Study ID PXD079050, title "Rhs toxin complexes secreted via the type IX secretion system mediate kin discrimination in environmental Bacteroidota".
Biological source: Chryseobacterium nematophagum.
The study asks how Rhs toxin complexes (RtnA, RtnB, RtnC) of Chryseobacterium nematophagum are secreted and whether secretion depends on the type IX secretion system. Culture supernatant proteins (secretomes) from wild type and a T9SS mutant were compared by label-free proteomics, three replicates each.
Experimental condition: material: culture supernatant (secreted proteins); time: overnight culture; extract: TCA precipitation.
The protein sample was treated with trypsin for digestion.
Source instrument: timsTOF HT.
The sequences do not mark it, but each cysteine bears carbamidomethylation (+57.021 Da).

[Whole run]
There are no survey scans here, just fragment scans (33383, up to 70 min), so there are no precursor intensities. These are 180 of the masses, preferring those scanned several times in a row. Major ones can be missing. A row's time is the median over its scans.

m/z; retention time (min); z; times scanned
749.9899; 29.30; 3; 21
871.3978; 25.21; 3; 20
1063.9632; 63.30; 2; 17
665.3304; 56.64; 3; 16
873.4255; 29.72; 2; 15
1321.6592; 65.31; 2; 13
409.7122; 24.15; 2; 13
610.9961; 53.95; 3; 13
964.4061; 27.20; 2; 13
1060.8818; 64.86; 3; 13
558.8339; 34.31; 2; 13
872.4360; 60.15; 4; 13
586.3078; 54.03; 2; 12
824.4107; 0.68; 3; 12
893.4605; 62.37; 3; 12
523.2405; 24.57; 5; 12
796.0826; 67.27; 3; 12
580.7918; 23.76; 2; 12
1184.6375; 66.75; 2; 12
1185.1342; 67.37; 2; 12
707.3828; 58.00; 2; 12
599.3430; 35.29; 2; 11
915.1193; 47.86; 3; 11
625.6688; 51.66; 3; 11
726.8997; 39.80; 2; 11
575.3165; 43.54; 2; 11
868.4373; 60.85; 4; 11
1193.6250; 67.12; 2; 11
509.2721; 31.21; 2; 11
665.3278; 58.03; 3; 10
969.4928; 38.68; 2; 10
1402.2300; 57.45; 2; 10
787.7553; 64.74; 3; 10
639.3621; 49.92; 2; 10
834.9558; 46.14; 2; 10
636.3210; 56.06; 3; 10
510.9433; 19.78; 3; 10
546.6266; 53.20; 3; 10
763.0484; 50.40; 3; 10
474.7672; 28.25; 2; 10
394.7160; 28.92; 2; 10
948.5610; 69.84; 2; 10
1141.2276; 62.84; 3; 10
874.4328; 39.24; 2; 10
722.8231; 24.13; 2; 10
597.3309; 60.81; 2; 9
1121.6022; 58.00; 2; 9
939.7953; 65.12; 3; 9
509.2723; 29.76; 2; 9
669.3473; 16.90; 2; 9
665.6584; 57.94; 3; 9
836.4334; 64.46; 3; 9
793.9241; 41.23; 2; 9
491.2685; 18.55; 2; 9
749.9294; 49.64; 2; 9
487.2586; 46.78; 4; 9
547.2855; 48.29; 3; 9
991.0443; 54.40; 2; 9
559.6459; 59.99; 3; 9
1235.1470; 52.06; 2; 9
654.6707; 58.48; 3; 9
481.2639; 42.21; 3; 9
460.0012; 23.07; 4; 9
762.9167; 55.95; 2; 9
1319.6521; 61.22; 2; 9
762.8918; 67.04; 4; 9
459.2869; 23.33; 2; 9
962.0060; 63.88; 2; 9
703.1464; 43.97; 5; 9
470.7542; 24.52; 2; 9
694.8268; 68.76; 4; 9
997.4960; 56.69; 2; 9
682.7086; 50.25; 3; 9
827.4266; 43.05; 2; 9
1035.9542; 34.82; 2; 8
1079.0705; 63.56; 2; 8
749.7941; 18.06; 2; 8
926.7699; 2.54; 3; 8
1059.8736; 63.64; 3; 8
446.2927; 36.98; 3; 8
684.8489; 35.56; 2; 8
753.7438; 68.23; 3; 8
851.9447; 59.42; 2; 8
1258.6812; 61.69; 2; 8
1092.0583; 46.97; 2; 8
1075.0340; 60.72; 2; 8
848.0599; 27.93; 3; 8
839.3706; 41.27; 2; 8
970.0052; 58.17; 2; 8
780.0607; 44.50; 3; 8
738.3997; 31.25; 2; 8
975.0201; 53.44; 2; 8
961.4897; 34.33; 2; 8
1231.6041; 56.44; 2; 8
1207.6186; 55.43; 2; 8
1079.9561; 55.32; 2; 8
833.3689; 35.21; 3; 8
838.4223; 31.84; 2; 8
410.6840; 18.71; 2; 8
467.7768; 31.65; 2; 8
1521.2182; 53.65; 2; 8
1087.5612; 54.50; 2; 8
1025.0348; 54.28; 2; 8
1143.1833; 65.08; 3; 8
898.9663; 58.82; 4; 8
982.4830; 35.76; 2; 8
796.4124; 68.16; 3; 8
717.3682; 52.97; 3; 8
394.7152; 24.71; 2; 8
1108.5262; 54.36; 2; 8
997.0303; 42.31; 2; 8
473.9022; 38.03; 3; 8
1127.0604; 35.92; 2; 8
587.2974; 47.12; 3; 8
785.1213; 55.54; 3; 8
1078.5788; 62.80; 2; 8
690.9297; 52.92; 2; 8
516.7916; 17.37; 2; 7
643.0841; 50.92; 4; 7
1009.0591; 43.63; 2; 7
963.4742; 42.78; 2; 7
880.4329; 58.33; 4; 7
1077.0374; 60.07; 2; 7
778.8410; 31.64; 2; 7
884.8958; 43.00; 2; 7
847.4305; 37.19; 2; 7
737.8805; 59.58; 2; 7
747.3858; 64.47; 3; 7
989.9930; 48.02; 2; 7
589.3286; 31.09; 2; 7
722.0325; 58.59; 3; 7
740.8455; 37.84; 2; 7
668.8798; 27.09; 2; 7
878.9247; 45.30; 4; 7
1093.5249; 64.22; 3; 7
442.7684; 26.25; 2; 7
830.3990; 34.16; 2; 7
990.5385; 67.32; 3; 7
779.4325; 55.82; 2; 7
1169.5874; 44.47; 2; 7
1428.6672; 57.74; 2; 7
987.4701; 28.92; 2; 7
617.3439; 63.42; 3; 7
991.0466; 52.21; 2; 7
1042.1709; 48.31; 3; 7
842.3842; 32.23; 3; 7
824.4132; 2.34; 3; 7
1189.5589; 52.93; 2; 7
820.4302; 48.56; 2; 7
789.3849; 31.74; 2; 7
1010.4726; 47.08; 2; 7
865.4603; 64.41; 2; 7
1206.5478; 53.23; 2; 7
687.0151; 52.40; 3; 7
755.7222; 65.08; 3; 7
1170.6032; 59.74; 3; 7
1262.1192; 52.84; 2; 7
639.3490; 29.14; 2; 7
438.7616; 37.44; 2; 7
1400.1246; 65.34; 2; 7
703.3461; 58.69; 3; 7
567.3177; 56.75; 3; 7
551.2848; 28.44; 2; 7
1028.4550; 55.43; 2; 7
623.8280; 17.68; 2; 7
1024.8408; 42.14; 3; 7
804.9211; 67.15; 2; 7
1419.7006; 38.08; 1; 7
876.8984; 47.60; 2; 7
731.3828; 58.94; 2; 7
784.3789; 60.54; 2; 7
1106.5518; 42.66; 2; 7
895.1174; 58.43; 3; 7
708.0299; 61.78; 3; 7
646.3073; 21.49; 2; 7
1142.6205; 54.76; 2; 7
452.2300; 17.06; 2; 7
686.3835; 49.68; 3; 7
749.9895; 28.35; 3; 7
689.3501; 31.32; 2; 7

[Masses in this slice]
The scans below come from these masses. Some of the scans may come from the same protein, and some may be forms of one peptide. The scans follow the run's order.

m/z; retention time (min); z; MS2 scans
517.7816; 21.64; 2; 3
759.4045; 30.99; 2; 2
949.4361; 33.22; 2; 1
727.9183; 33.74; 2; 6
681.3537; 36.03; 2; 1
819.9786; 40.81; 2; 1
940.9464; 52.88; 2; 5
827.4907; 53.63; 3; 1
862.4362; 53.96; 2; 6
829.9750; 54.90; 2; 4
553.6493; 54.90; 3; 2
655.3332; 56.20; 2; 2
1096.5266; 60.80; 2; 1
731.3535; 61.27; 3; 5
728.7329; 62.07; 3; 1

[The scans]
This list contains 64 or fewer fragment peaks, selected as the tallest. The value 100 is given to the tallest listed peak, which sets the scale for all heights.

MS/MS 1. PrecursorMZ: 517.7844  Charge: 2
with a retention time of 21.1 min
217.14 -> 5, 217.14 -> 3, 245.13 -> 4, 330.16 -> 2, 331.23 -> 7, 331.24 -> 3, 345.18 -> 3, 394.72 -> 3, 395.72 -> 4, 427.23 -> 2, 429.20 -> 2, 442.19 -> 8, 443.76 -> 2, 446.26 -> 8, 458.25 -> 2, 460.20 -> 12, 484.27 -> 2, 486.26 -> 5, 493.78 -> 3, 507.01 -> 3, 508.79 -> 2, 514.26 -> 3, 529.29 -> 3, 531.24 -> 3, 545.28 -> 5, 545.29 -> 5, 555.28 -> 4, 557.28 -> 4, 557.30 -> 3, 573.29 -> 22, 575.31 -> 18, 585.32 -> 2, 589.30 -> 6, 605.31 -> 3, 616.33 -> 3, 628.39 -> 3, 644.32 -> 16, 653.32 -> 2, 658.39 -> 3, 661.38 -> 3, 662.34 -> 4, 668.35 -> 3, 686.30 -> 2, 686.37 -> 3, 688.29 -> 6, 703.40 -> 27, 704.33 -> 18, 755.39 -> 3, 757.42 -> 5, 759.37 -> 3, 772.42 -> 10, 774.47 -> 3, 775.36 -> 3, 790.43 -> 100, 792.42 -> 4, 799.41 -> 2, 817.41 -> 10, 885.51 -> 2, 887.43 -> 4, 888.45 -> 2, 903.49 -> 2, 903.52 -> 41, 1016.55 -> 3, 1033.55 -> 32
Interpretation: MLSKEDIAK
Certainty: 99%
Alternative assignments: none close
Source protein: CoA transferase subunit B (D1631_12930, A0A3M7TGR5)
Marked peaks:
217.14 -> 5 a2, 217.14 -> 3 ?, 245.13 -> 4 b2, 330.16 -> 2 ?, 331.23 -> 7 ?, 331.24 -> 3 y3, 345.18 -> 3 SKE internal, 394.72 -> 3 ?, 395.72 -> 4 y7++, 427.23 -> 2 ?, 429.20 -> 2 EDIA internal, 442.19 -> 8 ?, 443.76 -> 2 ?, 446.26 -> 8 y4, 458.25 -> 2 ?, 460.20 -> 12 SKED internal, 484.27 -> 2 ?, 486.26 -> 5 ?, 493.78 -> 3 ?, 507.01 -> 3 ?, 508.79 -> 2 ?, 514.26 -> 3 ?, 529.29 -> 3 ?, 531.24 -> 3 ?, 545.28 -> 5 ?, 545.29 -> 5 ?, 555.28 -> 4 ?, 557.28 -> 4 ?, 557.30 -> 3 y5-H2O, 573.29 -> 22 ?, 575.31 -> 18 y5, 585.32 -> 2 ?, 589.30 -> 6 b5, 605.31 -> 3 ?, 616.33 -> 3 ?, 628.39 -> 3 ?, 644.32 -> 16 ?, 653.32 -> 2 ?, 658.39 -> 3 ?, 661.38 -> 3 ?, 662.34 -> 4 ?, 668.35 -> 3 ?, 686.30 -> 2 ?, 686.37 -> 3 y6-NH3, 688.29 -> 6 ?, 703.40 -> 27 y6, 704.33 -> 18 b6, 755.39 -> 3 ?, 757.42 -> 5 ?, 759.37 -> 3 ?, 772.42 -> 10 y7-H2O, 774.47 -> 3 ?, 775.36 -> 3 ?, 790.43 -> 100 y7, 792.42 -> 4 ?, 799.41 -> 2 b7-H2O, 817.41 -> 10 b7, 885.51 -> 2 y8-H2O, 887.43 -> 4 ?, 888.45 -> 2 b8, 903.49 -> 2 ?, 903.52 -> 41 y8, 1016.55 -> 3 ?, 1033.55 -> 32 ?

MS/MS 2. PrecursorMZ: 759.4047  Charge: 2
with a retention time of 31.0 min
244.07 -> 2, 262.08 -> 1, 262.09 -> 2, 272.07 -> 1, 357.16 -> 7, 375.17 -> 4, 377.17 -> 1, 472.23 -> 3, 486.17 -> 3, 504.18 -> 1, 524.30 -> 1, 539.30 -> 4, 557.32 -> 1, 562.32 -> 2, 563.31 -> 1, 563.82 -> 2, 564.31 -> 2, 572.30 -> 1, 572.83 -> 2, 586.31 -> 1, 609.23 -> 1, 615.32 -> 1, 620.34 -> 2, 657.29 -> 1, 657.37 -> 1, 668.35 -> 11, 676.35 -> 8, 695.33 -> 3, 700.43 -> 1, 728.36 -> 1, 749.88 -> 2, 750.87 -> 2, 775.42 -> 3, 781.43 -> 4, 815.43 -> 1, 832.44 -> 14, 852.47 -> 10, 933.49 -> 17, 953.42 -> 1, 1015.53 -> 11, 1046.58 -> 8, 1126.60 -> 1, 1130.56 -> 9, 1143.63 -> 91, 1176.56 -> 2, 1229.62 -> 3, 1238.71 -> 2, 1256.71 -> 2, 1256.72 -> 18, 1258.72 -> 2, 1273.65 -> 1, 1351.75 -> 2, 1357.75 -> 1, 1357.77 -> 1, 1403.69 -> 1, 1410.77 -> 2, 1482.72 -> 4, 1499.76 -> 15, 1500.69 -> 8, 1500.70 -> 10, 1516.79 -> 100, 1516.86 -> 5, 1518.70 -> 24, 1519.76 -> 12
Interpretation: CTLPLTGVNCVKR
Certainty: 99%
Alternative assignments: none close
Source protein: CoA transferase subunit B (D1631_12930, A0A3M7TGR5)
Marked peaks:
244.07 -> 2 b2-H2O, 262.08 -> 1 ?, 262.09 -> 2 b2, 272.07 -> 1 ?, 357.16 -> 7 b3-H2O, 375.17 -> 4 b3, 377.17 -> 1 ?, 472.23 -> 3 b4, 486.17 -> 3 ?, 504.18 -> 1 ?, 524.30 -> 1 ?, 539.30 -> 4 ?, 557.32 -> 1 ?, 562.32 -> 2 ?, 563.31 -> 1 y10-H2O++, 563.82 -> 2 ?, 564.31 -> 2 ?, 572.30 -> 1 ?, 572.83 -> 2 ?, 586.31 -> 1 ?, 609.23 -> 1 ?, 615.32 -> 1 ?, 620.34 -> 2 y11-NH3++, 657.29 -> 1 ?, 657.37 -> 1 ?, 668.35 -> 11 b6-H2O, 676.35 -> 8 y5, 695.33 -> 3 ?, 700.43 -> 1 ?, 728.36 -> 1 ?, 749.88 -> 2 ?, 750.87 -> 2 ?, 775.42 -> 3 y6, 781.43 -> 4 ?, 815.43 -> 1 ?, 832.44 -> 14 y7, 852.47 -> 10 ?, 933.49 -> 17 y8, 953.42 -> 1 ?, 1015.53 -> 11 ?, 1046.58 -> 8 y9, 1126.60 -> 1 y10-NH3, 1130.56 -> 9 ?, 1143.63 -> 91 y10, 1176.56 -> 2 ?, 1229.62 -> 3 ?, 1238.71 -> 2 y11-H2O, 1256.71 -> 2 y11, 1256.72 -> 18 ?, 1258.72 -> 2 ?, 1273.65 -> 1 ?, 1351.75 -> 2 ?, 1357.75 -> 1 y12, 1357.77 -> 1 ?, 1403.69 -> 1 ?, 1410.77 -> 2 ?, 1482.72 -> 4 ?, 1499.76 -> 15 ?, 1500.69 -> 8 ?, 1500.70 -> 10 ?, 1516.79 -> 100 ?, 1516.86 -> 5 ?, 1518.70 -> 24 ?, 1519.76 -> 12 ?
Probably co-isolated: ECVDYAIEHNLR, charge 2, m/z 759.86; its peaks: 504.18 is b4; 539.30 is y4; 781.43 is y6; 852.47 is y7; 1015.53 is y8; 1130.56 is y9; 1229.62 is y10

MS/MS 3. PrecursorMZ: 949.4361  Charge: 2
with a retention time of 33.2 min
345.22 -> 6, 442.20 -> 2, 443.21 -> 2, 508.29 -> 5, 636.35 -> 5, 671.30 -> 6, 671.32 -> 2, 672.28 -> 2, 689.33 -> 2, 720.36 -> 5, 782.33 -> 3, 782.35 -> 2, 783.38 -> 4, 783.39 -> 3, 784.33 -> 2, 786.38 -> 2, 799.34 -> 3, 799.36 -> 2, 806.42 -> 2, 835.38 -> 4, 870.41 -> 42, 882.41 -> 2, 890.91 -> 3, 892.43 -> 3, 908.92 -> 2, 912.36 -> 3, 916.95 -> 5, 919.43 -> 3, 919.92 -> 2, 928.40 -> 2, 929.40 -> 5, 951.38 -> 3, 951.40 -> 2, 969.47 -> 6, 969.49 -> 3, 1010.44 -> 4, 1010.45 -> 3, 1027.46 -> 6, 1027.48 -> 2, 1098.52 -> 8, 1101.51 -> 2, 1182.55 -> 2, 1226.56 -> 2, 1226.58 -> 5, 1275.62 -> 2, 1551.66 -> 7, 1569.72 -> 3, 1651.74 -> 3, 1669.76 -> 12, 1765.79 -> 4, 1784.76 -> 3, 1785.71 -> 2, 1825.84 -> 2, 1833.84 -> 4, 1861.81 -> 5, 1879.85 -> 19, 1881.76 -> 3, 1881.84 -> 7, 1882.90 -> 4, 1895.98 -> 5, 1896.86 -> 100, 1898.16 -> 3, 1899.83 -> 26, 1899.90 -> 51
Interpretation: IDVDNN(+0.98)QEVSM(+15.99)QYGIR
Certainty: 60%
Alternative assignments: IDVDN(+0.98)NQEVSM(+15.99)QYGIR 25%; IDVDNNQEVSM(+15.99)QYGIR at M+1 10%
Source protein: Thioredoxin (trxA, A0A3M7L998)
Marked peaks (top candidate):
345.22 -> 6 y3, 442.20 -> 2 ?, 443.21 -> 2 b4, 508.29 -> 5 y4, 636.35 -> 5 y5, 671.30 -> 6 ?, 671.32 -> 2 y11++, 672.28 -> 2 b6, 689.33 -> 2 ?, 720.36 -> 5 ?, 782.33 -> 3 b7-H2O, 782.35 -> 2 ?, 783.38 -> 4 y6, 783.39 -> 3 ?, 784.33 -> 2 ?, 786.38 -> 2 ?, 799.34 -> 3 ?, 799.36 -> 2 ?, 806.42 -> 2 ?, 835.38 -> 4 y14++, 870.41 -> 42 y7, 882.41 -> 2 ?, 890.91 -> 3 ?, 892.43 -> 3 ?, 908.92 -> 2 ?, 912.36 -> 3 b8-NH3, 916.95 -> 5 ?, 919.43 -> 3 ?, 919.92 -> 2 ?, 928.40 -> 2 ?, 929.40 -> 5 b8, 951.38 -> 3 ?, 951.40 -> 2 ?, 969.47 -> 6 ?, 969.49 -> 3 y8, 1010.44 -> 4 b9-H2O, 1010.45 -> 3 ?, 1027.46 -> 6 ?, 1027.48 -> 2 ?, 1098.52 -> 8 y9, 1101.51 -> 2 ?, 1182.55 -> 2 ?, 1226.56 -> 2 ?, 1226.58 -> 5 y10, 1275.62 -> 2 ?, 1551.66 -> 7 ?, 1569.72 -> 3 ?, 1651.74 -> 3 y14-H2O, 1669.76 -> 12 y14, 1765.79 -> 4 ?, 1784.76 -> 3 y15, 1785.71 -> 2 ?, 1825.84 -> 2 ?, 1833.84 -> 4 ?, 1861.81 -> 5 ?, 1879.85 -> 19 ?, 1881.76 -> 3 ?, 1881.84 -> 7 ?, 1882.90 -> 4 ?, 1895.98 -> 5 ?, 1896.86 -> 100 ?, 1898.16 -> 3 ?, 1899.83 -> 26 ?, 1899.90 -> 51 ?

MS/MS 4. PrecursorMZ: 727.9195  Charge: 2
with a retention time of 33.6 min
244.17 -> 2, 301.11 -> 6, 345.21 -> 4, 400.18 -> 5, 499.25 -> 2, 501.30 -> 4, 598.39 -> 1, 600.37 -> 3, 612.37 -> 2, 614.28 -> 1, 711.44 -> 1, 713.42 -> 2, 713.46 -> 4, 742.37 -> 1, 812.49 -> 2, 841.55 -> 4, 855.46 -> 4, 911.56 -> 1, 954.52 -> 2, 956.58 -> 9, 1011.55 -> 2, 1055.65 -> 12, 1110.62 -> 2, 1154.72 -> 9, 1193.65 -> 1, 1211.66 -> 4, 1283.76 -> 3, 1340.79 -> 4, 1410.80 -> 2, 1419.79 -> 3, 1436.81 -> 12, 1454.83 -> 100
Interpretation: NGEVVDKLVGVTPK
Certainty: 99%
Alternative assignments: none close
Source protein: Thioredoxin (trxA, A0A3M7L998)
Marked peaks:
244.17 -> 2 y2, 301.11 -> 6 b3, 345.21 -> 4 y3, 400.18 -> 5 b4, 499.25 -> 2 b5, 501.30 -> 4 y5, 598.39 -> 1 ?, 600.37 -> 3 y6, 612.37 -> 2 ?, 614.28 -> 1 b6, 711.44 -> 1 ?, 713.42 -> 2 ?, 713.46 -> 4 y7, 742.37 -> 1 b7, 812.49 -> 2 ?, 841.55 -> 4 y8, 855.46 -> 4 b8, 911.56 -> 1 ?, 954.52 -> 2 b9, 956.58 -> 9 y9, 1011.55 -> 2 b10, 1055.65 -> 12 y10, 1110.62 -> 2 b11, 1154.72 -> 9 y11, 1193.65 -> 1 b12-H2O, 1211.66 -> 4 b12, 1283.76 -> 3 y12, 1340.79 -> 4 y13, 1410.80 -> 2 ?, 1419.79 -> 3 ?, 1436.81 -> 12 ?, 1454.83 -> 100 parent

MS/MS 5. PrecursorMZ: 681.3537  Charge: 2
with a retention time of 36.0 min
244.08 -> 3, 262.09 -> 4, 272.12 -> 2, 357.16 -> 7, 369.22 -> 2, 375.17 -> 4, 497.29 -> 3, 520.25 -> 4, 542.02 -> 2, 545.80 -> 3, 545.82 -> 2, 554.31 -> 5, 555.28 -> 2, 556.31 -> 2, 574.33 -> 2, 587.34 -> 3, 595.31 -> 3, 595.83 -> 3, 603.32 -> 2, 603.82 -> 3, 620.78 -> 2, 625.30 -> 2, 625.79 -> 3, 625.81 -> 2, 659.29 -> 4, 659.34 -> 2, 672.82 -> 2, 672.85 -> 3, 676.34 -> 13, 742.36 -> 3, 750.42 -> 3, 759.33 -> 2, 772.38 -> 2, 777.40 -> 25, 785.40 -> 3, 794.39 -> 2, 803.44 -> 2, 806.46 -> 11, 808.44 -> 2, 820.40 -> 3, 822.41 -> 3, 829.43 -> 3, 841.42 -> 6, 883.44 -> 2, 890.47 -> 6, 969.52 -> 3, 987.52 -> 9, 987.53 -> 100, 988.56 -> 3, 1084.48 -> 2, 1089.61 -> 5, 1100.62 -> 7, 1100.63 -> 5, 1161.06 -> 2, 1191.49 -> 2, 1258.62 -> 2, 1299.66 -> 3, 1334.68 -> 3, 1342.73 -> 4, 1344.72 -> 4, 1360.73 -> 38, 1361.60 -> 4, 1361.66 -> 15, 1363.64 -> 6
Compared with scan 2, this peptide measures about 156.10 Da lighter. The peaks in common include scan 2's b2 and b3. Moved by the same mass: that scan's y5 to 520.25 (y4 here), y7 to 676.34 (y6 here), y8 to 777.40 (y7 here), y9 to 890.47 (y8 here), y10 to 987.53 (y9 here).
Interpretation: CTLPLTGVNCVK
Certainty: 99%
Alternative assignments: none close
Source protein: CoA transferase subunit B (D1631_12930, A0A3M7TGR5)
Marked peaks:
244.08 -> 3 b2-H2O, 262.09 -> 4 b2, 272.12 -> 2 ?, 357.16 -> 7 b3-H2O, 369.22 -> 2 PLTG internal, 375.17 -> 4 b3, 497.29 -> 3 ?, 520.25 -> 4 y4, 542.02 -> 2 ?, 545.80 -> 3 ?, 545.82 -> 2 ?, 554.31 -> 5 ?, 555.28 -> 2 ?, 556.31 -> 2 ?, 574.33 -> 2 ?, 587.34 -> 3 ?, 595.31 -> 3 ?, 595.83 -> 3 ?, 603.32 -> 2 ?, 603.82 -> 3 ?, 620.78 -> 2 ?, 625.30 -> 2 ?, 625.79 -> 3 ?, 625.81 -> 2 ?, 659.29 -> 4 ?, 659.34 -> 2 ?, 672.82 -> 2 ?, 672.85 -> 3 parent-NH3++, 676.34 -> 13 y6, 742.36 -> 3 ?, 750.42 -> 3 ?, 759.33 -> 2 ?, 772.38 -> 2 ?, 777.40 -> 25 y7, 785.40 -> 3 ?, 794.39 -> 2 ?, 803.44 -> 2 ?, 806.46 -> 11 ?, 808.44 -> 2 ?, 820.40 -> 3 ?, 822.41 -> 3 ?, 829.43 -> 3 ?, 841.42 -> 6 ?, 883.44 -> 2 ?, 890.47 -> 6 y8, 969.52 -> 3 y9-H2O, 987.52 -> 9 ?, 987.53 -> 100 y9, 988.56 -> 3 ?, 1084.48 -> 2 ?, 1089.61 -> 5 ?, 1100.62 -> 7 y10, 1100.63 -> 5 ?, 1161.06 -> 2 ?, 1191.49 -> 2 ?, 1258.62 -> 2 ?, 1299.66 -> 3 ?, 1334.68 -> 3 ?, 1342.73 -> 4 ?, 1344.72 -> 4 ?, 1360.73 -> 38 ?, 1361.60 -> 4 ?, 1361.66 -> 15 ?, 1363.64 -> 6 ?

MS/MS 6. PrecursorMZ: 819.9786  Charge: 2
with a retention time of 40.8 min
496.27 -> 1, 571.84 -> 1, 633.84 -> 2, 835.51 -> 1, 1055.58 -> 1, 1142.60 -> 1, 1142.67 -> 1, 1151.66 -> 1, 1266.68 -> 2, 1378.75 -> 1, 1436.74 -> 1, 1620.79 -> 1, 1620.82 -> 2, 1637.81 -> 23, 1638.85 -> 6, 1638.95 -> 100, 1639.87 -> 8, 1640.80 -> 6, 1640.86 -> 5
Interpretation: LIERAPGVSVEDIIK
Certainty: 60%
Alternative assignments: another sequence or form 40%
Source protein: CoA transferase subunit B (D1631_12930, A0A3M7TGR5), if the peptide is right
Marked peaks:
496.27 -> 1 ?, 571.84 -> 1 ?, 633.84 -> 2 b12++, 835.51 -> 1 ?, 1055.58 -> 1 ?, 1142.60 -> 1 ?, 1142.67 -> 1 ?, 1151.66 -> 1 b11, 1266.68 -> 2 b12, 1378.75 -> 1 ?, 1436.74 -> 1 ?, 1620.79 -> 1 ?, 1620.82 -> 2 ?, 1637.81 -> 23 ?, 1638.85 -> 6 ?, 1638.95 -> 100 parent, 1639.87 -> 8 ?, 1640.80 -> 6 ?, 1640.86 -> 5 ?

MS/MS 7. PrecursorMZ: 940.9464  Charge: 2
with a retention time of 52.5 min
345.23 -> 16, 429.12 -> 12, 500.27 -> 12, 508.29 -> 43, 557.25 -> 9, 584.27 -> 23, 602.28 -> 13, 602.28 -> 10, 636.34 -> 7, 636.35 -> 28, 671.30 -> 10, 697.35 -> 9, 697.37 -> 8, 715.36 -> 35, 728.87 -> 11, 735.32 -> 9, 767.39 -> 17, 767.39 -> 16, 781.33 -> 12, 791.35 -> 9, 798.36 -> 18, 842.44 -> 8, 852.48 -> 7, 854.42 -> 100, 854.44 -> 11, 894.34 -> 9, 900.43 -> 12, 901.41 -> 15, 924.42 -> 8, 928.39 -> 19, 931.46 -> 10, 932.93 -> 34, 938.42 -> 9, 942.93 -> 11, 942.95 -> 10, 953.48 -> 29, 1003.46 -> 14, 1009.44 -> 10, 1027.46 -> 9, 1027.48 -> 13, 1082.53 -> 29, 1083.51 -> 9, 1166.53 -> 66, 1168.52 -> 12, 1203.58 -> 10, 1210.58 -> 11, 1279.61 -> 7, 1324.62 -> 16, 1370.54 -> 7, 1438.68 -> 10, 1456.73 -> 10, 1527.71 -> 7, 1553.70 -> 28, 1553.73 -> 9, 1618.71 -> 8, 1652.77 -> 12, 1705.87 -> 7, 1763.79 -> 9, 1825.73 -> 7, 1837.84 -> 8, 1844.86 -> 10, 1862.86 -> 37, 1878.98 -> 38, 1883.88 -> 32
Interpretation: IDVDNNQEVSMQYGIR
Certainty: 99%
Alternative assignments: none close
Source protein: Thioredoxin (trxA, A0A3M7L998)
Marked peaks:
345.23 -> 16 y3, 429.12 -> 12 ?, 500.27 -> 12 ?, 508.29 -> 43 y4, 557.25 -> 9 b5, 584.27 -> 23 ?, 602.28 -> 13 ?, 602.28 -> 10 ?, 636.34 -> 7 ?, 636.35 -> 28 y5, 671.30 -> 10 b6, 697.35 -> 9 ?, 697.37 -> 8 ?, 715.36 -> 35 ?, 728.87 -> 11 ?, 735.32 -> 9 ?, 767.39 -> 17 y6, 767.39 -> 16 ?, 781.33 -> 12 ?, 791.35 -> 9 ?, 798.36 -> 18 ?, 842.44 -> 8 ?, 852.48 -> 7 ?, 854.42 -> 100 y7, 854.44 -> 11 ?, 894.34 -> 9 ?, 900.43 -> 12 ?, 901.41 -> 15 ?, 924.42 -> 8 ?, 928.39 -> 19 b8, 931.46 -> 10 ?, 932.93 -> 34 ?, 938.42 -> 9 ?, 942.93 -> 11 ?, 942.95 -> 10 ?, 953.48 -> 29 y8, 1003.46 -> 14 ?, 1009.44 -> 10 b9-H2O, 1027.46 -> 9 ?, 1027.48 -> 13 b9, 1082.53 -> 29 y9, 1083.51 -> 9 ?, 1166.53 -> 66 ?, 1168.52 -> 12 ?, 1203.58 -> 10 ?, 1210.58 -> 11 y10, 1279.61 -> 7 ?, 1324.62 -> 16 y11, 1370.54 -> 7 ?, 1438.68 -> 10 y12, 1456.73 -> 10 ?, 1527.71 -> 7 ?, 1553.70 -> 28 y13, 1553.73 -> 9 ?, 1618.71 -> 8 ?, 1652.77 -> 12 y14, 1705.87 -> 7 ?, 1763.79 -> 9 ?, 1825.73 -> 7 ?, 1837.84 -> 8 ?, 1844.86 -> 10 ?, 1862.86 -> 37 ?, 1878.98 -> 38 ?, 1883.88 -> 32 ?

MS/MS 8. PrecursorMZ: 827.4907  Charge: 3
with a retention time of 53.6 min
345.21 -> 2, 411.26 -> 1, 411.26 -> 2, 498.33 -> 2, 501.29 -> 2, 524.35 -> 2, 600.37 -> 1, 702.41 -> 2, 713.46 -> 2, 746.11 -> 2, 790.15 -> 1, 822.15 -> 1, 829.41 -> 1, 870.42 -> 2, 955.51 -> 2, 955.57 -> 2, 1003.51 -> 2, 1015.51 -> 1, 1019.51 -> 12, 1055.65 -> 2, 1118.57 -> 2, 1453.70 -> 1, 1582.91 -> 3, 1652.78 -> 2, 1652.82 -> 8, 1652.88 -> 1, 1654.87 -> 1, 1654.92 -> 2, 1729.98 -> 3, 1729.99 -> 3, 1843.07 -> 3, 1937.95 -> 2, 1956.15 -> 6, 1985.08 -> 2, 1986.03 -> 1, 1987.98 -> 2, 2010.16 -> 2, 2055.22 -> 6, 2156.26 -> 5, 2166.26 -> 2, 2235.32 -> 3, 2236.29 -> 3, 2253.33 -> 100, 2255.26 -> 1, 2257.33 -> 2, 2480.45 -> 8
Against scan 4, this peptide measures about 1025.63 Da heavier. Recurring here: scan 4's y3, y5, y6, y7 and y10.
Interpretation: NIPTVLIFKNGEVVDKLVGVTPK
Certainty: 99%
Alternative assignments: none close
Source protein: Thioredoxin (trxA, A0A3M7L998)
Marked peaks:
345.21 -> 2 y3, 411.26 -> 1 ?, 411.26 -> 2 IPTV internal, 498.33 -> 2 ?, 501.29 -> 2 y5, 524.35 -> 2 PTVLI internal, 600.37 -> 1 y6, 702.41 -> 2 ?, 713.46 -> 2 y7, 746.11 -> 2 ?, 790.15 -> 1 ?, 822.15 -> 1 ?, 829.41 -> 1 ?, 870.42 -> 2 ?, 955.51 -> 2 ?, 955.57 -> 2 ?, 1003.51 -> 2 ?, 1015.51 -> 1 ?, 1019.51 -> 12 ?, 1055.65 -> 2 y10, 1118.57 -> 2 ?, 1453.70 -> 1 ?, 1582.91 -> 3 y15, 1652.78 -> 2 ?, 1652.82 -> 8 ?, 1652.88 -> 1 ?, 1654.87 -> 1 ?, 1654.92 -> 2 ?, 1729.98 -> 3 y16, 1729.99 -> 3 ?, 1843.07 -> 3 y17, 1937.95 -> 2 ?, 1956.15 -> 6 y18, 1985.08 -> 2 ?, 1986.03 -> 1 ?, 1987.98 -> 2 ?, 2010.16 -> 2 ?, 2055.22 -> 6 y19, 2156.26 -> 5 y20, 2166.26 -> 2 ?, 2235.32 -> 3 y21-H2O, 2236.29 -> 3 y21-NH3, 2253.33 -> 100 y21, 2255.26 -> 1 ?, 2257.33 -> 2 ?, 2480.45 -> 8 parent

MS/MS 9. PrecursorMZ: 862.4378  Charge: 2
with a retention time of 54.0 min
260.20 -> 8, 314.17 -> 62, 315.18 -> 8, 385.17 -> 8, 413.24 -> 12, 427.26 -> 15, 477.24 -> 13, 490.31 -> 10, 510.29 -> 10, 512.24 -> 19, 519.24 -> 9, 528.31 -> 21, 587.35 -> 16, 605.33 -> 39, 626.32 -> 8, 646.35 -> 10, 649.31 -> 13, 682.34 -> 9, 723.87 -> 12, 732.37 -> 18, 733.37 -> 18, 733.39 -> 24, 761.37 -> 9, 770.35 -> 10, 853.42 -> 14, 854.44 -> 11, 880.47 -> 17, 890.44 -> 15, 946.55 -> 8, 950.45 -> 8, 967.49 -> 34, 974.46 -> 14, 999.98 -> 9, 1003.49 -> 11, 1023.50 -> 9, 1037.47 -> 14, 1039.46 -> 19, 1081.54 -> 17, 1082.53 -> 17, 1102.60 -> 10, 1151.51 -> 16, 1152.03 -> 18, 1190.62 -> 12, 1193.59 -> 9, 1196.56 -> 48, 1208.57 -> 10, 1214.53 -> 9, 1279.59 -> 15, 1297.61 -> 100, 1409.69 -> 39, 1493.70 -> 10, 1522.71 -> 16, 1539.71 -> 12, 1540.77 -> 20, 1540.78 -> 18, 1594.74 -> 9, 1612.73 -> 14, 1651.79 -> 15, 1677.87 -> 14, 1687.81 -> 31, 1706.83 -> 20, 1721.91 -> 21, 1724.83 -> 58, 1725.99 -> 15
Interpretation: ALEITDNSFQDMVLK
Certainty: 99%
Alternative assignments: none close
Source protein: Thioredoxin (trxA, A0A3M7L998)
Marked peaks:
260.20 -> 8 y2, 314.17 -> 62 b3, 315.18 -> 8 ?, 385.17 -> 8 ?, 413.24 -> 12 ?, 427.26 -> 15 b4, 477.24 -> 13 ?, 490.31 -> 10 y4, 510.29 -> 10 b5-H2O, 512.24 -> 19 ?, 519.24 -> 9 ?, 528.31 -> 21 b5, 587.35 -> 16 ?, 605.33 -> 39 y5, 626.32 -> 8 ?, 646.35 -> 10 ?, 649.31 -> 13 y11++, 682.34 -> 9 ?, 723.87 -> 12 ?, 732.37 -> 18 ?, 733.37 -> 18 ?, 733.39 -> 24 y6, 761.37 -> 9 y13-H2O++, 770.35 -> 10 ?, 853.42 -> 14 parent-H2O++, 854.44 -> 11 ?, 880.47 -> 17 y7, 890.44 -> 15 ?, 946.55 -> 8 ?, 950.45 -> 8 y8-NH3, 967.49 -> 34 y8, 974.46 -> 14 b9-NH3, 999.98 -> 9 ?, 1003.49 -> 11 ?, 1023.50 -> 9 ?, 1037.47 -> 14 ?, 1039.46 -> 19 ?, 1081.54 -> 17 y9, 1082.53 -> 17 ?, 1102.60 -> 10 ?, 1151.51 -> 16 ?, 1152.03 -> 18 ?, 1190.62 -> 12 ?, 1193.59 -> 9 ?, 1196.56 -> 48 y10, 1208.57 -> 10 ?, 1214.53 -> 9 ?, 1279.59 -> 15 y11-H2O, 1297.61 -> 100 y11, 1409.69 -> 39 ?, 1493.70 -> 10 ?, 1522.71 -> 16 y13-NH3, 1539.71 -> 12 ?, 1540.77 -> 20 ?, 1540.78 -> 18 ?, 1594.74 -> 9 ?, 1612.73 -> 14 ?, 1651.79 -> 15 ?, 1677.87 -> 14 ?, 1687.81 -> 31 ?, 1706.83 -> 20 ?, 1721.91 -> 21 ?, 1724.83 -> 58 ?, 1725.99 -> 15 ?

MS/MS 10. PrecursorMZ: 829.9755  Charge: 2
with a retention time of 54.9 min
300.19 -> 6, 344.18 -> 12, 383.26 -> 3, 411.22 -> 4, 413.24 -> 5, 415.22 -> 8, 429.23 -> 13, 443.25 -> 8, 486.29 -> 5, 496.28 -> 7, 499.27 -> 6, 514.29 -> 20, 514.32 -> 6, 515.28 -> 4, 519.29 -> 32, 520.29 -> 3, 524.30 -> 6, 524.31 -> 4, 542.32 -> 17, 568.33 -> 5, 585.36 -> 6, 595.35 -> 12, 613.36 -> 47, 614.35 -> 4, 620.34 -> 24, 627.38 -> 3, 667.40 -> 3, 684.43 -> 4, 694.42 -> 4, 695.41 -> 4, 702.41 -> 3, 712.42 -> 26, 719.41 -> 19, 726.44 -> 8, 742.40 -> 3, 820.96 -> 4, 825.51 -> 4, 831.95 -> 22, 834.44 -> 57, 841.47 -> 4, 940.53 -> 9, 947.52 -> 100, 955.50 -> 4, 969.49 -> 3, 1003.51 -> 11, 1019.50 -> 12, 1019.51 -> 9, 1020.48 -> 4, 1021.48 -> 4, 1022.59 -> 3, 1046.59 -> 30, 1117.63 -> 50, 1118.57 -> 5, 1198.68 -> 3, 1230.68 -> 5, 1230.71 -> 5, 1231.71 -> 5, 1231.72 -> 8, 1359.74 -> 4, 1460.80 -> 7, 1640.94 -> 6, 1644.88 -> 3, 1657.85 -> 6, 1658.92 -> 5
Interpretation: VVTELAVLDVTPAGFK
Certainty: 99%
Alternative assignments: none close
Source protein: CoA transferase subunit B (D1631_12930, A0A3M7TGR5)
Marked peaks:
300.19 -> 6 b3, 344.18 -> 12 TEL internal, 383.26 -> 3 ?, 411.22 -> 4 b4-H2O, 413.24 -> 5 ELAV internal, 415.22 -> 8 TELA internal, 429.23 -> 13 b4, 443.25 -> 8 VTEL internal, 486.29 -> 5 ?, 496.28 -> 7 ?, 499.27 -> 6 ?, 514.29 -> 20 ?, 514.32 -> 6 a5, 515.28 -> 4 y10-NH3++, 519.29 -> 32 y5, 520.29 -> 3 ?, 524.30 -> 6 ?, 524.31 -> 4 b5-H2O, 542.32 -> 17 b5, 568.33 -> 5 ?, 585.36 -> 6 a6, 595.35 -> 12 b6-H2O, 613.36 -> 47 b6, 614.35 -> 4 ?, 620.34 -> 24 y6, 627.38 -> 3 ?, 667.40 -> 3 ?, 684.43 -> 4 a7, 694.42 -> 4 b7-H2O, 695.41 -> 4 ?, 702.41 -> 3 ?, 712.42 -> 26 b7, 719.41 -> 19 y7, 726.44 -> 8 ?, 742.40 -> 3 ?, 820.96 -> 4 parent-H2O++, 825.51 -> 4 b8, 831.95 -> 22 ?, 834.44 -> 57 y8, 841.47 -> 4 ?, 940.53 -> 9 b9, 947.52 -> 100 y9, 955.50 -> 4 ?, 969.49 -> 3 ?, 1003.51 -> 11 ?, 1019.50 -> 12 ?, 1019.51 -> 9 ?, 1020.48 -> 4 ?, 1021.48 -> 4 ?, 1022.59 -> 3 ?, 1046.59 -> 30 y10, 1117.63 -> 50 y11, 1118.57 -> 5 ?, 1198.68 -> 3 ?, 1230.68 -> 5 ?, 1230.71 -> 5 y12, 1231.71 -> 5 y12 M+1, 1231.72 -> 8 ?, 1359.74 -> 4 y13, 1460.80 -> 7 y14, 1640.94 -> 6 ?, 1644.88 -> 3 ?, 1657.85 -> 6 ?, 1658.92 -> 5 ?

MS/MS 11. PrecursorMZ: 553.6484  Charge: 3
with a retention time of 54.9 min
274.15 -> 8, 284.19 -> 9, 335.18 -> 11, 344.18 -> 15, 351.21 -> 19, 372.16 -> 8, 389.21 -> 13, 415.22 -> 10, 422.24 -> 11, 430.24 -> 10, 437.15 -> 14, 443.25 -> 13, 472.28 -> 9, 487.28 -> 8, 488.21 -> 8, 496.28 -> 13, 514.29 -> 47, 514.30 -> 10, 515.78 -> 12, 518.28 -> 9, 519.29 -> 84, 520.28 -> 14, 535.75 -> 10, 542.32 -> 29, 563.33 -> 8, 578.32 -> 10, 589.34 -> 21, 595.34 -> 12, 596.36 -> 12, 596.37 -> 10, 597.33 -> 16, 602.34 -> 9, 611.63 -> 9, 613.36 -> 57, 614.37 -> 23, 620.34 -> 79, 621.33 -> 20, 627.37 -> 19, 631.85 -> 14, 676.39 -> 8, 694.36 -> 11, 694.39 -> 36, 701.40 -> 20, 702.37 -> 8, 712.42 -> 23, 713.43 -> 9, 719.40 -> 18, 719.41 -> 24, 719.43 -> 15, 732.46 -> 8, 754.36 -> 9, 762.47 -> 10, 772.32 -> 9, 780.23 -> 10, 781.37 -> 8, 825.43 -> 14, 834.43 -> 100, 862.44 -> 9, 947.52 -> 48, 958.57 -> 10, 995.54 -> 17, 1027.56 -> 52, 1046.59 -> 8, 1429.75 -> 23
Same neutral mass as scan 10, in a different charge state and at about the same time. Shared peaks include that scan's b6, b7, y5, y6, y7, y8, y9 and y10.
Interpretation: VVTELAVLDVTPAGFK
Certainty: 99%
Alternative assignments: none close
Source protein: CoA transferase subunit B (D1631_12930, A0A3M7TGR5)
Marked peaks:
274.15 -> 8 ?, 284.19 -> 9 ?, 335.18 -> 11 ?, 344.18 -> 15 TEL internal, 351.21 -> 19 y3, 372.16 -> 8 ?, 389.21 -> 13 ?, 415.22 -> 10 ?, 422.24 -> 11 y4, 430.24 -> 10 ?, 437.15 -> 14 ?, 443.25 -> 13 VTEL internal, 472.28 -> 9 ?, 487.28 -> 8 ?, 488.21 -> 8 ?, 496.28 -> 13 ?, 514.29 -> 47 ?, 514.30 -> 10 ?, 515.78 -> 12 ?, 518.28 -> 9 ?, 519.29 -> 84 y5, 520.28 -> 14 ?, 535.75 -> 10 ?, 542.32 -> 29 b5, 563.33 -> 8 ?, 578.32 -> 10 ?, 589.34 -> 21 ?, 595.34 -> 12 b6-H2O, 596.36 -> 12 ?, 596.37 -> 10 ?, 597.33 -> 16 ?, 602.34 -> 9 y6-H2O, 611.63 -> 9 ?, 613.36 -> 57 b6, 614.37 -> 23 ?, 620.34 -> 79 y6, 621.33 -> 20 ?, 627.37 -> 19 ?, 631.85 -> 14 ?, 676.39 -> 8 ?, 694.36 -> 11 ?, 694.39 -> 36 ?, 701.40 -> 20 y7-H2O, 702.37 -> 8 ?, 712.42 -> 23 b7, 713.43 -> 9 ?, 719.40 -> 18 ?, 719.41 -> 24 y7, 719.43 -> 15 ?, 732.46 -> 8 ?, 754.36 -> 9 ?, 762.47 -> 10 ?, 772.32 -> 9 ?, 780.23 -> 10 ?, 781.37 -> 8 ?, 825.43 -> 14 ?, 834.43 -> 100 y8, 862.44 -> 9 ?, 947.52 -> 48 y9, 958.57 -> 10 ?, 995.54 -> 17 ?, 1027.56 -> 52 ?, 1046.59 -> 8 y10, 1429.75 -> 23 ?

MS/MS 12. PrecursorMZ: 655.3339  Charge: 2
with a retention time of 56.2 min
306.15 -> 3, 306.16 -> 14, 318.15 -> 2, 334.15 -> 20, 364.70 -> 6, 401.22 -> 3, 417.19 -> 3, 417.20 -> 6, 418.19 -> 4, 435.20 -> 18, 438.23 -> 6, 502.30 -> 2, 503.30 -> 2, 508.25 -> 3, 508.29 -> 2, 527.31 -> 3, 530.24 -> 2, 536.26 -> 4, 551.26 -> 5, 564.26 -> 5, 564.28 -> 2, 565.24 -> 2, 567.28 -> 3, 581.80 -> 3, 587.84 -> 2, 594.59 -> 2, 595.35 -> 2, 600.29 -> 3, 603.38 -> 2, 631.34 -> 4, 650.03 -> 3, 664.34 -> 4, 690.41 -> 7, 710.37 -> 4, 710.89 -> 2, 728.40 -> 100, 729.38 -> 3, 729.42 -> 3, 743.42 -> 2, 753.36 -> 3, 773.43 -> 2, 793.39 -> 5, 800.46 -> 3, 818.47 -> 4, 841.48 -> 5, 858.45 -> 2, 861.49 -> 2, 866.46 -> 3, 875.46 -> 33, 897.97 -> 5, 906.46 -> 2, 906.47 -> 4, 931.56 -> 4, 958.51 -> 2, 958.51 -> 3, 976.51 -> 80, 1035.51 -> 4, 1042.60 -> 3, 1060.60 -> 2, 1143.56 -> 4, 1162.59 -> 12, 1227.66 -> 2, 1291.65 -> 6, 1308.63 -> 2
Interpretation: no confident match

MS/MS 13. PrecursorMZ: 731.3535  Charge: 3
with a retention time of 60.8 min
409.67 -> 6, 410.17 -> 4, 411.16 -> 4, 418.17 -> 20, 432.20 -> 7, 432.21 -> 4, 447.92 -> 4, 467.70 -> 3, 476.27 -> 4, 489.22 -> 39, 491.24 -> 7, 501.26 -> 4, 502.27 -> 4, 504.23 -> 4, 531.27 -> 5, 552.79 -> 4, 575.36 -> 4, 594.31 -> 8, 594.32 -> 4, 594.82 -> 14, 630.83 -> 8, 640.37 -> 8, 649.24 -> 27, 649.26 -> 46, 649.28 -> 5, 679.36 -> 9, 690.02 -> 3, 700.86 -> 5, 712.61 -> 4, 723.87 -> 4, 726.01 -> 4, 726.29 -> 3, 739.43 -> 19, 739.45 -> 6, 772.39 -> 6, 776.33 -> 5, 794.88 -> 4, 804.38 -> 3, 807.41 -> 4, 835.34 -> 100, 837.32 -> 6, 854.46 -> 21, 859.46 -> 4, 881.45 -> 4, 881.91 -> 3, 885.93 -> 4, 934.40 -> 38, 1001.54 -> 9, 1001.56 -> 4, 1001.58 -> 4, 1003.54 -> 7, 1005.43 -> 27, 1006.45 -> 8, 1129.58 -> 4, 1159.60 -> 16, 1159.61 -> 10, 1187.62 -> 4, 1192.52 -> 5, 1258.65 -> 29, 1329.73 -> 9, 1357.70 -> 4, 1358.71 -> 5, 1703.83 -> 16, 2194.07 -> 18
Interpretation: SDKPVLVDFWAVWCGPCR
Certainty: 99%
Alternative assignments: none close
Source protein: Thioredoxin (trxA, A0A3M7L998)
Marked peaks:
409.67 -> 6 ?, 410.17 -> 4 ?, 411.16 -> 4 ?, 418.17 -> 20 y6++, 432.20 -> 7 y3, 432.21 -> 4 ?, 447.92 -> 4 ?, 467.70 -> 3 y7++, 476.27 -> 4 ?, 489.22 -> 39 y4, 491.24 -> 7 ?, 501.26 -> 4 b9++, 502.27 -> 4 ?, 504.23 -> 4 ?, 531.27 -> 5 ?, 552.79 -> 4 ?, 575.36 -> 4 ?, 594.31 -> 8 b10++, 594.32 -> 4 ?, 594.82 -> 14 ?, 630.83 -> 8 ?, 640.37 -> 8 b6, 649.24 -> 27 ?, 649.26 -> 46 y5, 649.28 -> 5 ?, 679.36 -> 9 b12++, 690.02 -> 3 ?, 700.86 -> 5 ?, 712.61 -> 4 ?, 723.87 -> 4 ?, 726.01 -> 4 ?, 726.29 -> 3 ?, 739.43 -> 19 b7, 739.45 -> 6 ?, 772.39 -> 6 b13++, 776.33 -> 5 ?, 794.88 -> 4 ?, 804.38 -> 3 ?, 807.41 -> 4 ?, 835.34 -> 100 y6, 837.32 -> 6 ?, 854.46 -> 21 b8, 859.46 -> 4 ?, 881.45 -> 4 ?, 881.91 -> 3 ?, 885.93 -> 4 ?, 934.40 -> 38 y7, 1001.54 -> 9 b9, 1001.56 -> 4 ?, 1001.58 -> 4 ?, 1003.54 -> 7 ?, 1005.43 -> 27 y8, 1006.45 -> 8 ?, 1129.58 -> 4 ?, 1159.60 -> 16 ?, 1159.61 -> 10 a10, 1187.62 -> 4 b10, 1192.52 -> 5 ?, 1258.65 -> 29 b11, 1329.73 -> 9 ?, 1357.70 -> 4 b12, 1358.71 -> 5 ?, 1703.83 -> 16 b14, 2194.07 -> 18 ?

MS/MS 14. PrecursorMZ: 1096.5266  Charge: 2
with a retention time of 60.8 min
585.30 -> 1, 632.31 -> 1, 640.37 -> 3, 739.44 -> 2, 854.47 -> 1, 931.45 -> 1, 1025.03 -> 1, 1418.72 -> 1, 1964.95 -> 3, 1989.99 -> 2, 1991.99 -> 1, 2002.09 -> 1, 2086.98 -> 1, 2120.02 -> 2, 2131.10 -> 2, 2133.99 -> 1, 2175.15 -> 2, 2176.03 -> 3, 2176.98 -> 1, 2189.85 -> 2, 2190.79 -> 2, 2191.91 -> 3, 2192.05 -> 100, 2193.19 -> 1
Same neutral mass as scan 13, in a different charge state and at about the same time. Shared peaks include that scan's b6, b7 and b8.
Interpretation: SDKPVLVDFWAVWCGPCR
Certainty: 90%
Alternative assignments: none close
Source protein: Thioredoxin (trxA, A0A3M7L998)
Marked peaks:
585.30 -> 1 ?, 632.31 -> 1 ?, 640.37 -> 3 b6, 739.44 -> 2 b7, 854.47 -> 1 b8, 931.45 -> 1 y15++, 1025.03 -> 1 ?, 1418.72 -> 1 ?, 1964.95 -> 3 ?, 1989.99 -> 2 y16, 1991.99 -> 1 ?, 2002.09 -> 1 ?, 2086.98 -> 1 y17-H2O, 2120.02 -> 2 ?, 2131.10 -> 2 ?, 2133.99 -> 1 ?, 2175.15 -> 2 ?, 2176.03 -> 3 ?, 2176.98 -> 1 ?, 2189.85 -> 2 ?, 2190.79 -> 2 ?, 2191.91 -> 3 ?, 2192.05 -> 100 parent, 2193.19 -> 1 ?

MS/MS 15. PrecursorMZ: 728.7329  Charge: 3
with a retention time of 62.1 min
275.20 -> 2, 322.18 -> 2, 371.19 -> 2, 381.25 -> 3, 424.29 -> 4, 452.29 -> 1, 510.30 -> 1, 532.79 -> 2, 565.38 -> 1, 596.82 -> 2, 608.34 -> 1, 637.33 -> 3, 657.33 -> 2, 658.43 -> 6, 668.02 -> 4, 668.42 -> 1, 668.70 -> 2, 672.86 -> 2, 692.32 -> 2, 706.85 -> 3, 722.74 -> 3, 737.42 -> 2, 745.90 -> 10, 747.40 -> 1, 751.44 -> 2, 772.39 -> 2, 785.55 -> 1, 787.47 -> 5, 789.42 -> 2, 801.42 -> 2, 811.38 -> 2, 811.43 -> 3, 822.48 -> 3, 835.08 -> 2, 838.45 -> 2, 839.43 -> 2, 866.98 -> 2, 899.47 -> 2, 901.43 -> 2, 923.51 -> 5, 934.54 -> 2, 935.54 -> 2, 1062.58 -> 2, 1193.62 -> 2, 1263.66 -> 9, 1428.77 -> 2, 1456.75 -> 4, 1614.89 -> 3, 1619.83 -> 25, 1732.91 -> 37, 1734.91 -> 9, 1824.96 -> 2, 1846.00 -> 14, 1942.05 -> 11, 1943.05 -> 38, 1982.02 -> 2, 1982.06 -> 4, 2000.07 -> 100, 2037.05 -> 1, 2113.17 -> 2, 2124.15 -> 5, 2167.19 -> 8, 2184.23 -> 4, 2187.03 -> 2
Interpretation: ALGPIIEQVAEEFEGKAVVGK
Certainty: 99%
Alternative assignments: none close
Source protein: Thioredoxin (trxA, A0A3M7L998)
Marked peaks:
275.20 -> 2 ?, 322.18 -> 2 ?, 371.19 -> 2 IEQ internal, 381.25 -> 3 LGPI internal, 424.29 -> 4 a5, 452.29 -> 1 b5, 510.30 -> 1 ?, 532.79 -> 2 ?, 565.38 -> 1 b6, 596.82 -> 2 y11++, 608.34 -> 1 ?, 637.33 -> 3 ?, 657.33 -> 2 ?, 658.43 -> 6 y7, 668.02 -> 4 ?, 668.42 -> 1 ?, 668.70 -> 2 ?, 672.86 -> 2 y13-H2O++, 692.32 -> 2 ?, 706.85 -> 3 ?, 722.74 -> 3 parent-H2O+++, 737.42 -> 2 ?, 745.90 -> 10 y14++, 747.40 -> 1 ?, 751.44 -> 2 ?, 772.39 -> 2 ?, 785.55 -> 1 ?, 787.47 -> 5 y8, 789.42 -> 2 ?, 801.42 -> 2 y15-H2O++, 811.38 -> 2 ?, 811.43 -> 3 ?, 822.48 -> 3 b8, 835.08 -> 2 ?, 838.45 -> 2 ?, 839.43 -> 2 ?, 866.98 -> 2 ?, 899.47 -> 2 ?, 901.43 -> 2 ?, 923.51 -> 5 y17++, 934.54 -> 2 y9, 935.54 -> 2 y9 M+1, 1062.58 -> 2 ?, 1193.62 -> 2 ?, 1263.66 -> 9 y12, 1428.77 -> 2 ?, 1456.75 -> 4 ?, 1614.89 -> 3 ?, 1619.83 -> 25 y15, 1732.91 -> 37 y16, 1734.91 -> 9 ?, 1824.96 -> 2 ?, 1846.00 -> 14 y17, 1942.05 -> 11 ?, 1943.05 -> 38 y18, 1982.02 -> 2 ?, 1982.06 -> 4 y19-H2O, 2000.07 -> 100 y19, 2037.05 -> 1 ?, 2113.17 -> 2 y20, 2124.15 -> 5 ?, 2167.19 -> 8 ?, 2184.23 -> 4 ?, 2187.03 -> 2 ?

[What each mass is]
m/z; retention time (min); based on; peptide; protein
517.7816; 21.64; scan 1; MLSKEDIAK; CoA transferase subunit B (A0A3M7TGR5)
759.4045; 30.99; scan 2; CTLPLTGVNCVKR; CoA transferase subunit B (A0A3M7TGR5)
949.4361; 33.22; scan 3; IDVDNN(+0.98)QEVSM(+15.99)QYGIR (modification uncertain); trxA
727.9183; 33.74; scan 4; NGEVVDKLVGVTPK; trxA
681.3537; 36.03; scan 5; CTLPLTGVNCVK; CoA transferase subunit B (A0A3M7TGR5)
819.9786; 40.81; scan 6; LIERAPGVSVEDIIK (uncertain); CoA transferase subunit B (A0A3M7TGR5), if the peptide is right
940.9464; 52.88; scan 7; IDVDNNQEVSMQYGIR; trxA
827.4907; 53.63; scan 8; NIPTVLIFKNGEVVDKLVGVTPK; trxA
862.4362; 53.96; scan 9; ALEITDNSFQDMVLK; trxA
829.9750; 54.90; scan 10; VVTELAVLDVTPAGFK; CoA transferase subunit B (A0A3M7TGR5)
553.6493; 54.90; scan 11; VVTELAVLDVTPAGFK; CoA transferase subunit B (A0A3M7TGR5)
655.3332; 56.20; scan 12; unlabelled; -
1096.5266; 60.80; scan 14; SDKPVLVDFWAVWCGPCR; trxA
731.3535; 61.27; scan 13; SDKPVLVDFWAVWCGPCR; trxA
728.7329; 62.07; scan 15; ALGPIIEQVAEEFEGKAVVGK; trxA

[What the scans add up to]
- Scans 1, 2, 5, 10 and 11: 4 peptides of CoA transferase subunit B (D1631_12930, A0A3M7TGR5). These scans cover residues 1-9 and 157-185 of its 217 residues. Scan 6 may belong here too.
- Scans 3, 4, 7, 8, 9, 13, 14 and 15: 6 peptides of Thioredoxin (trxA, A0A3M7L998). These scans cover residues 2-94 of its 105 residues.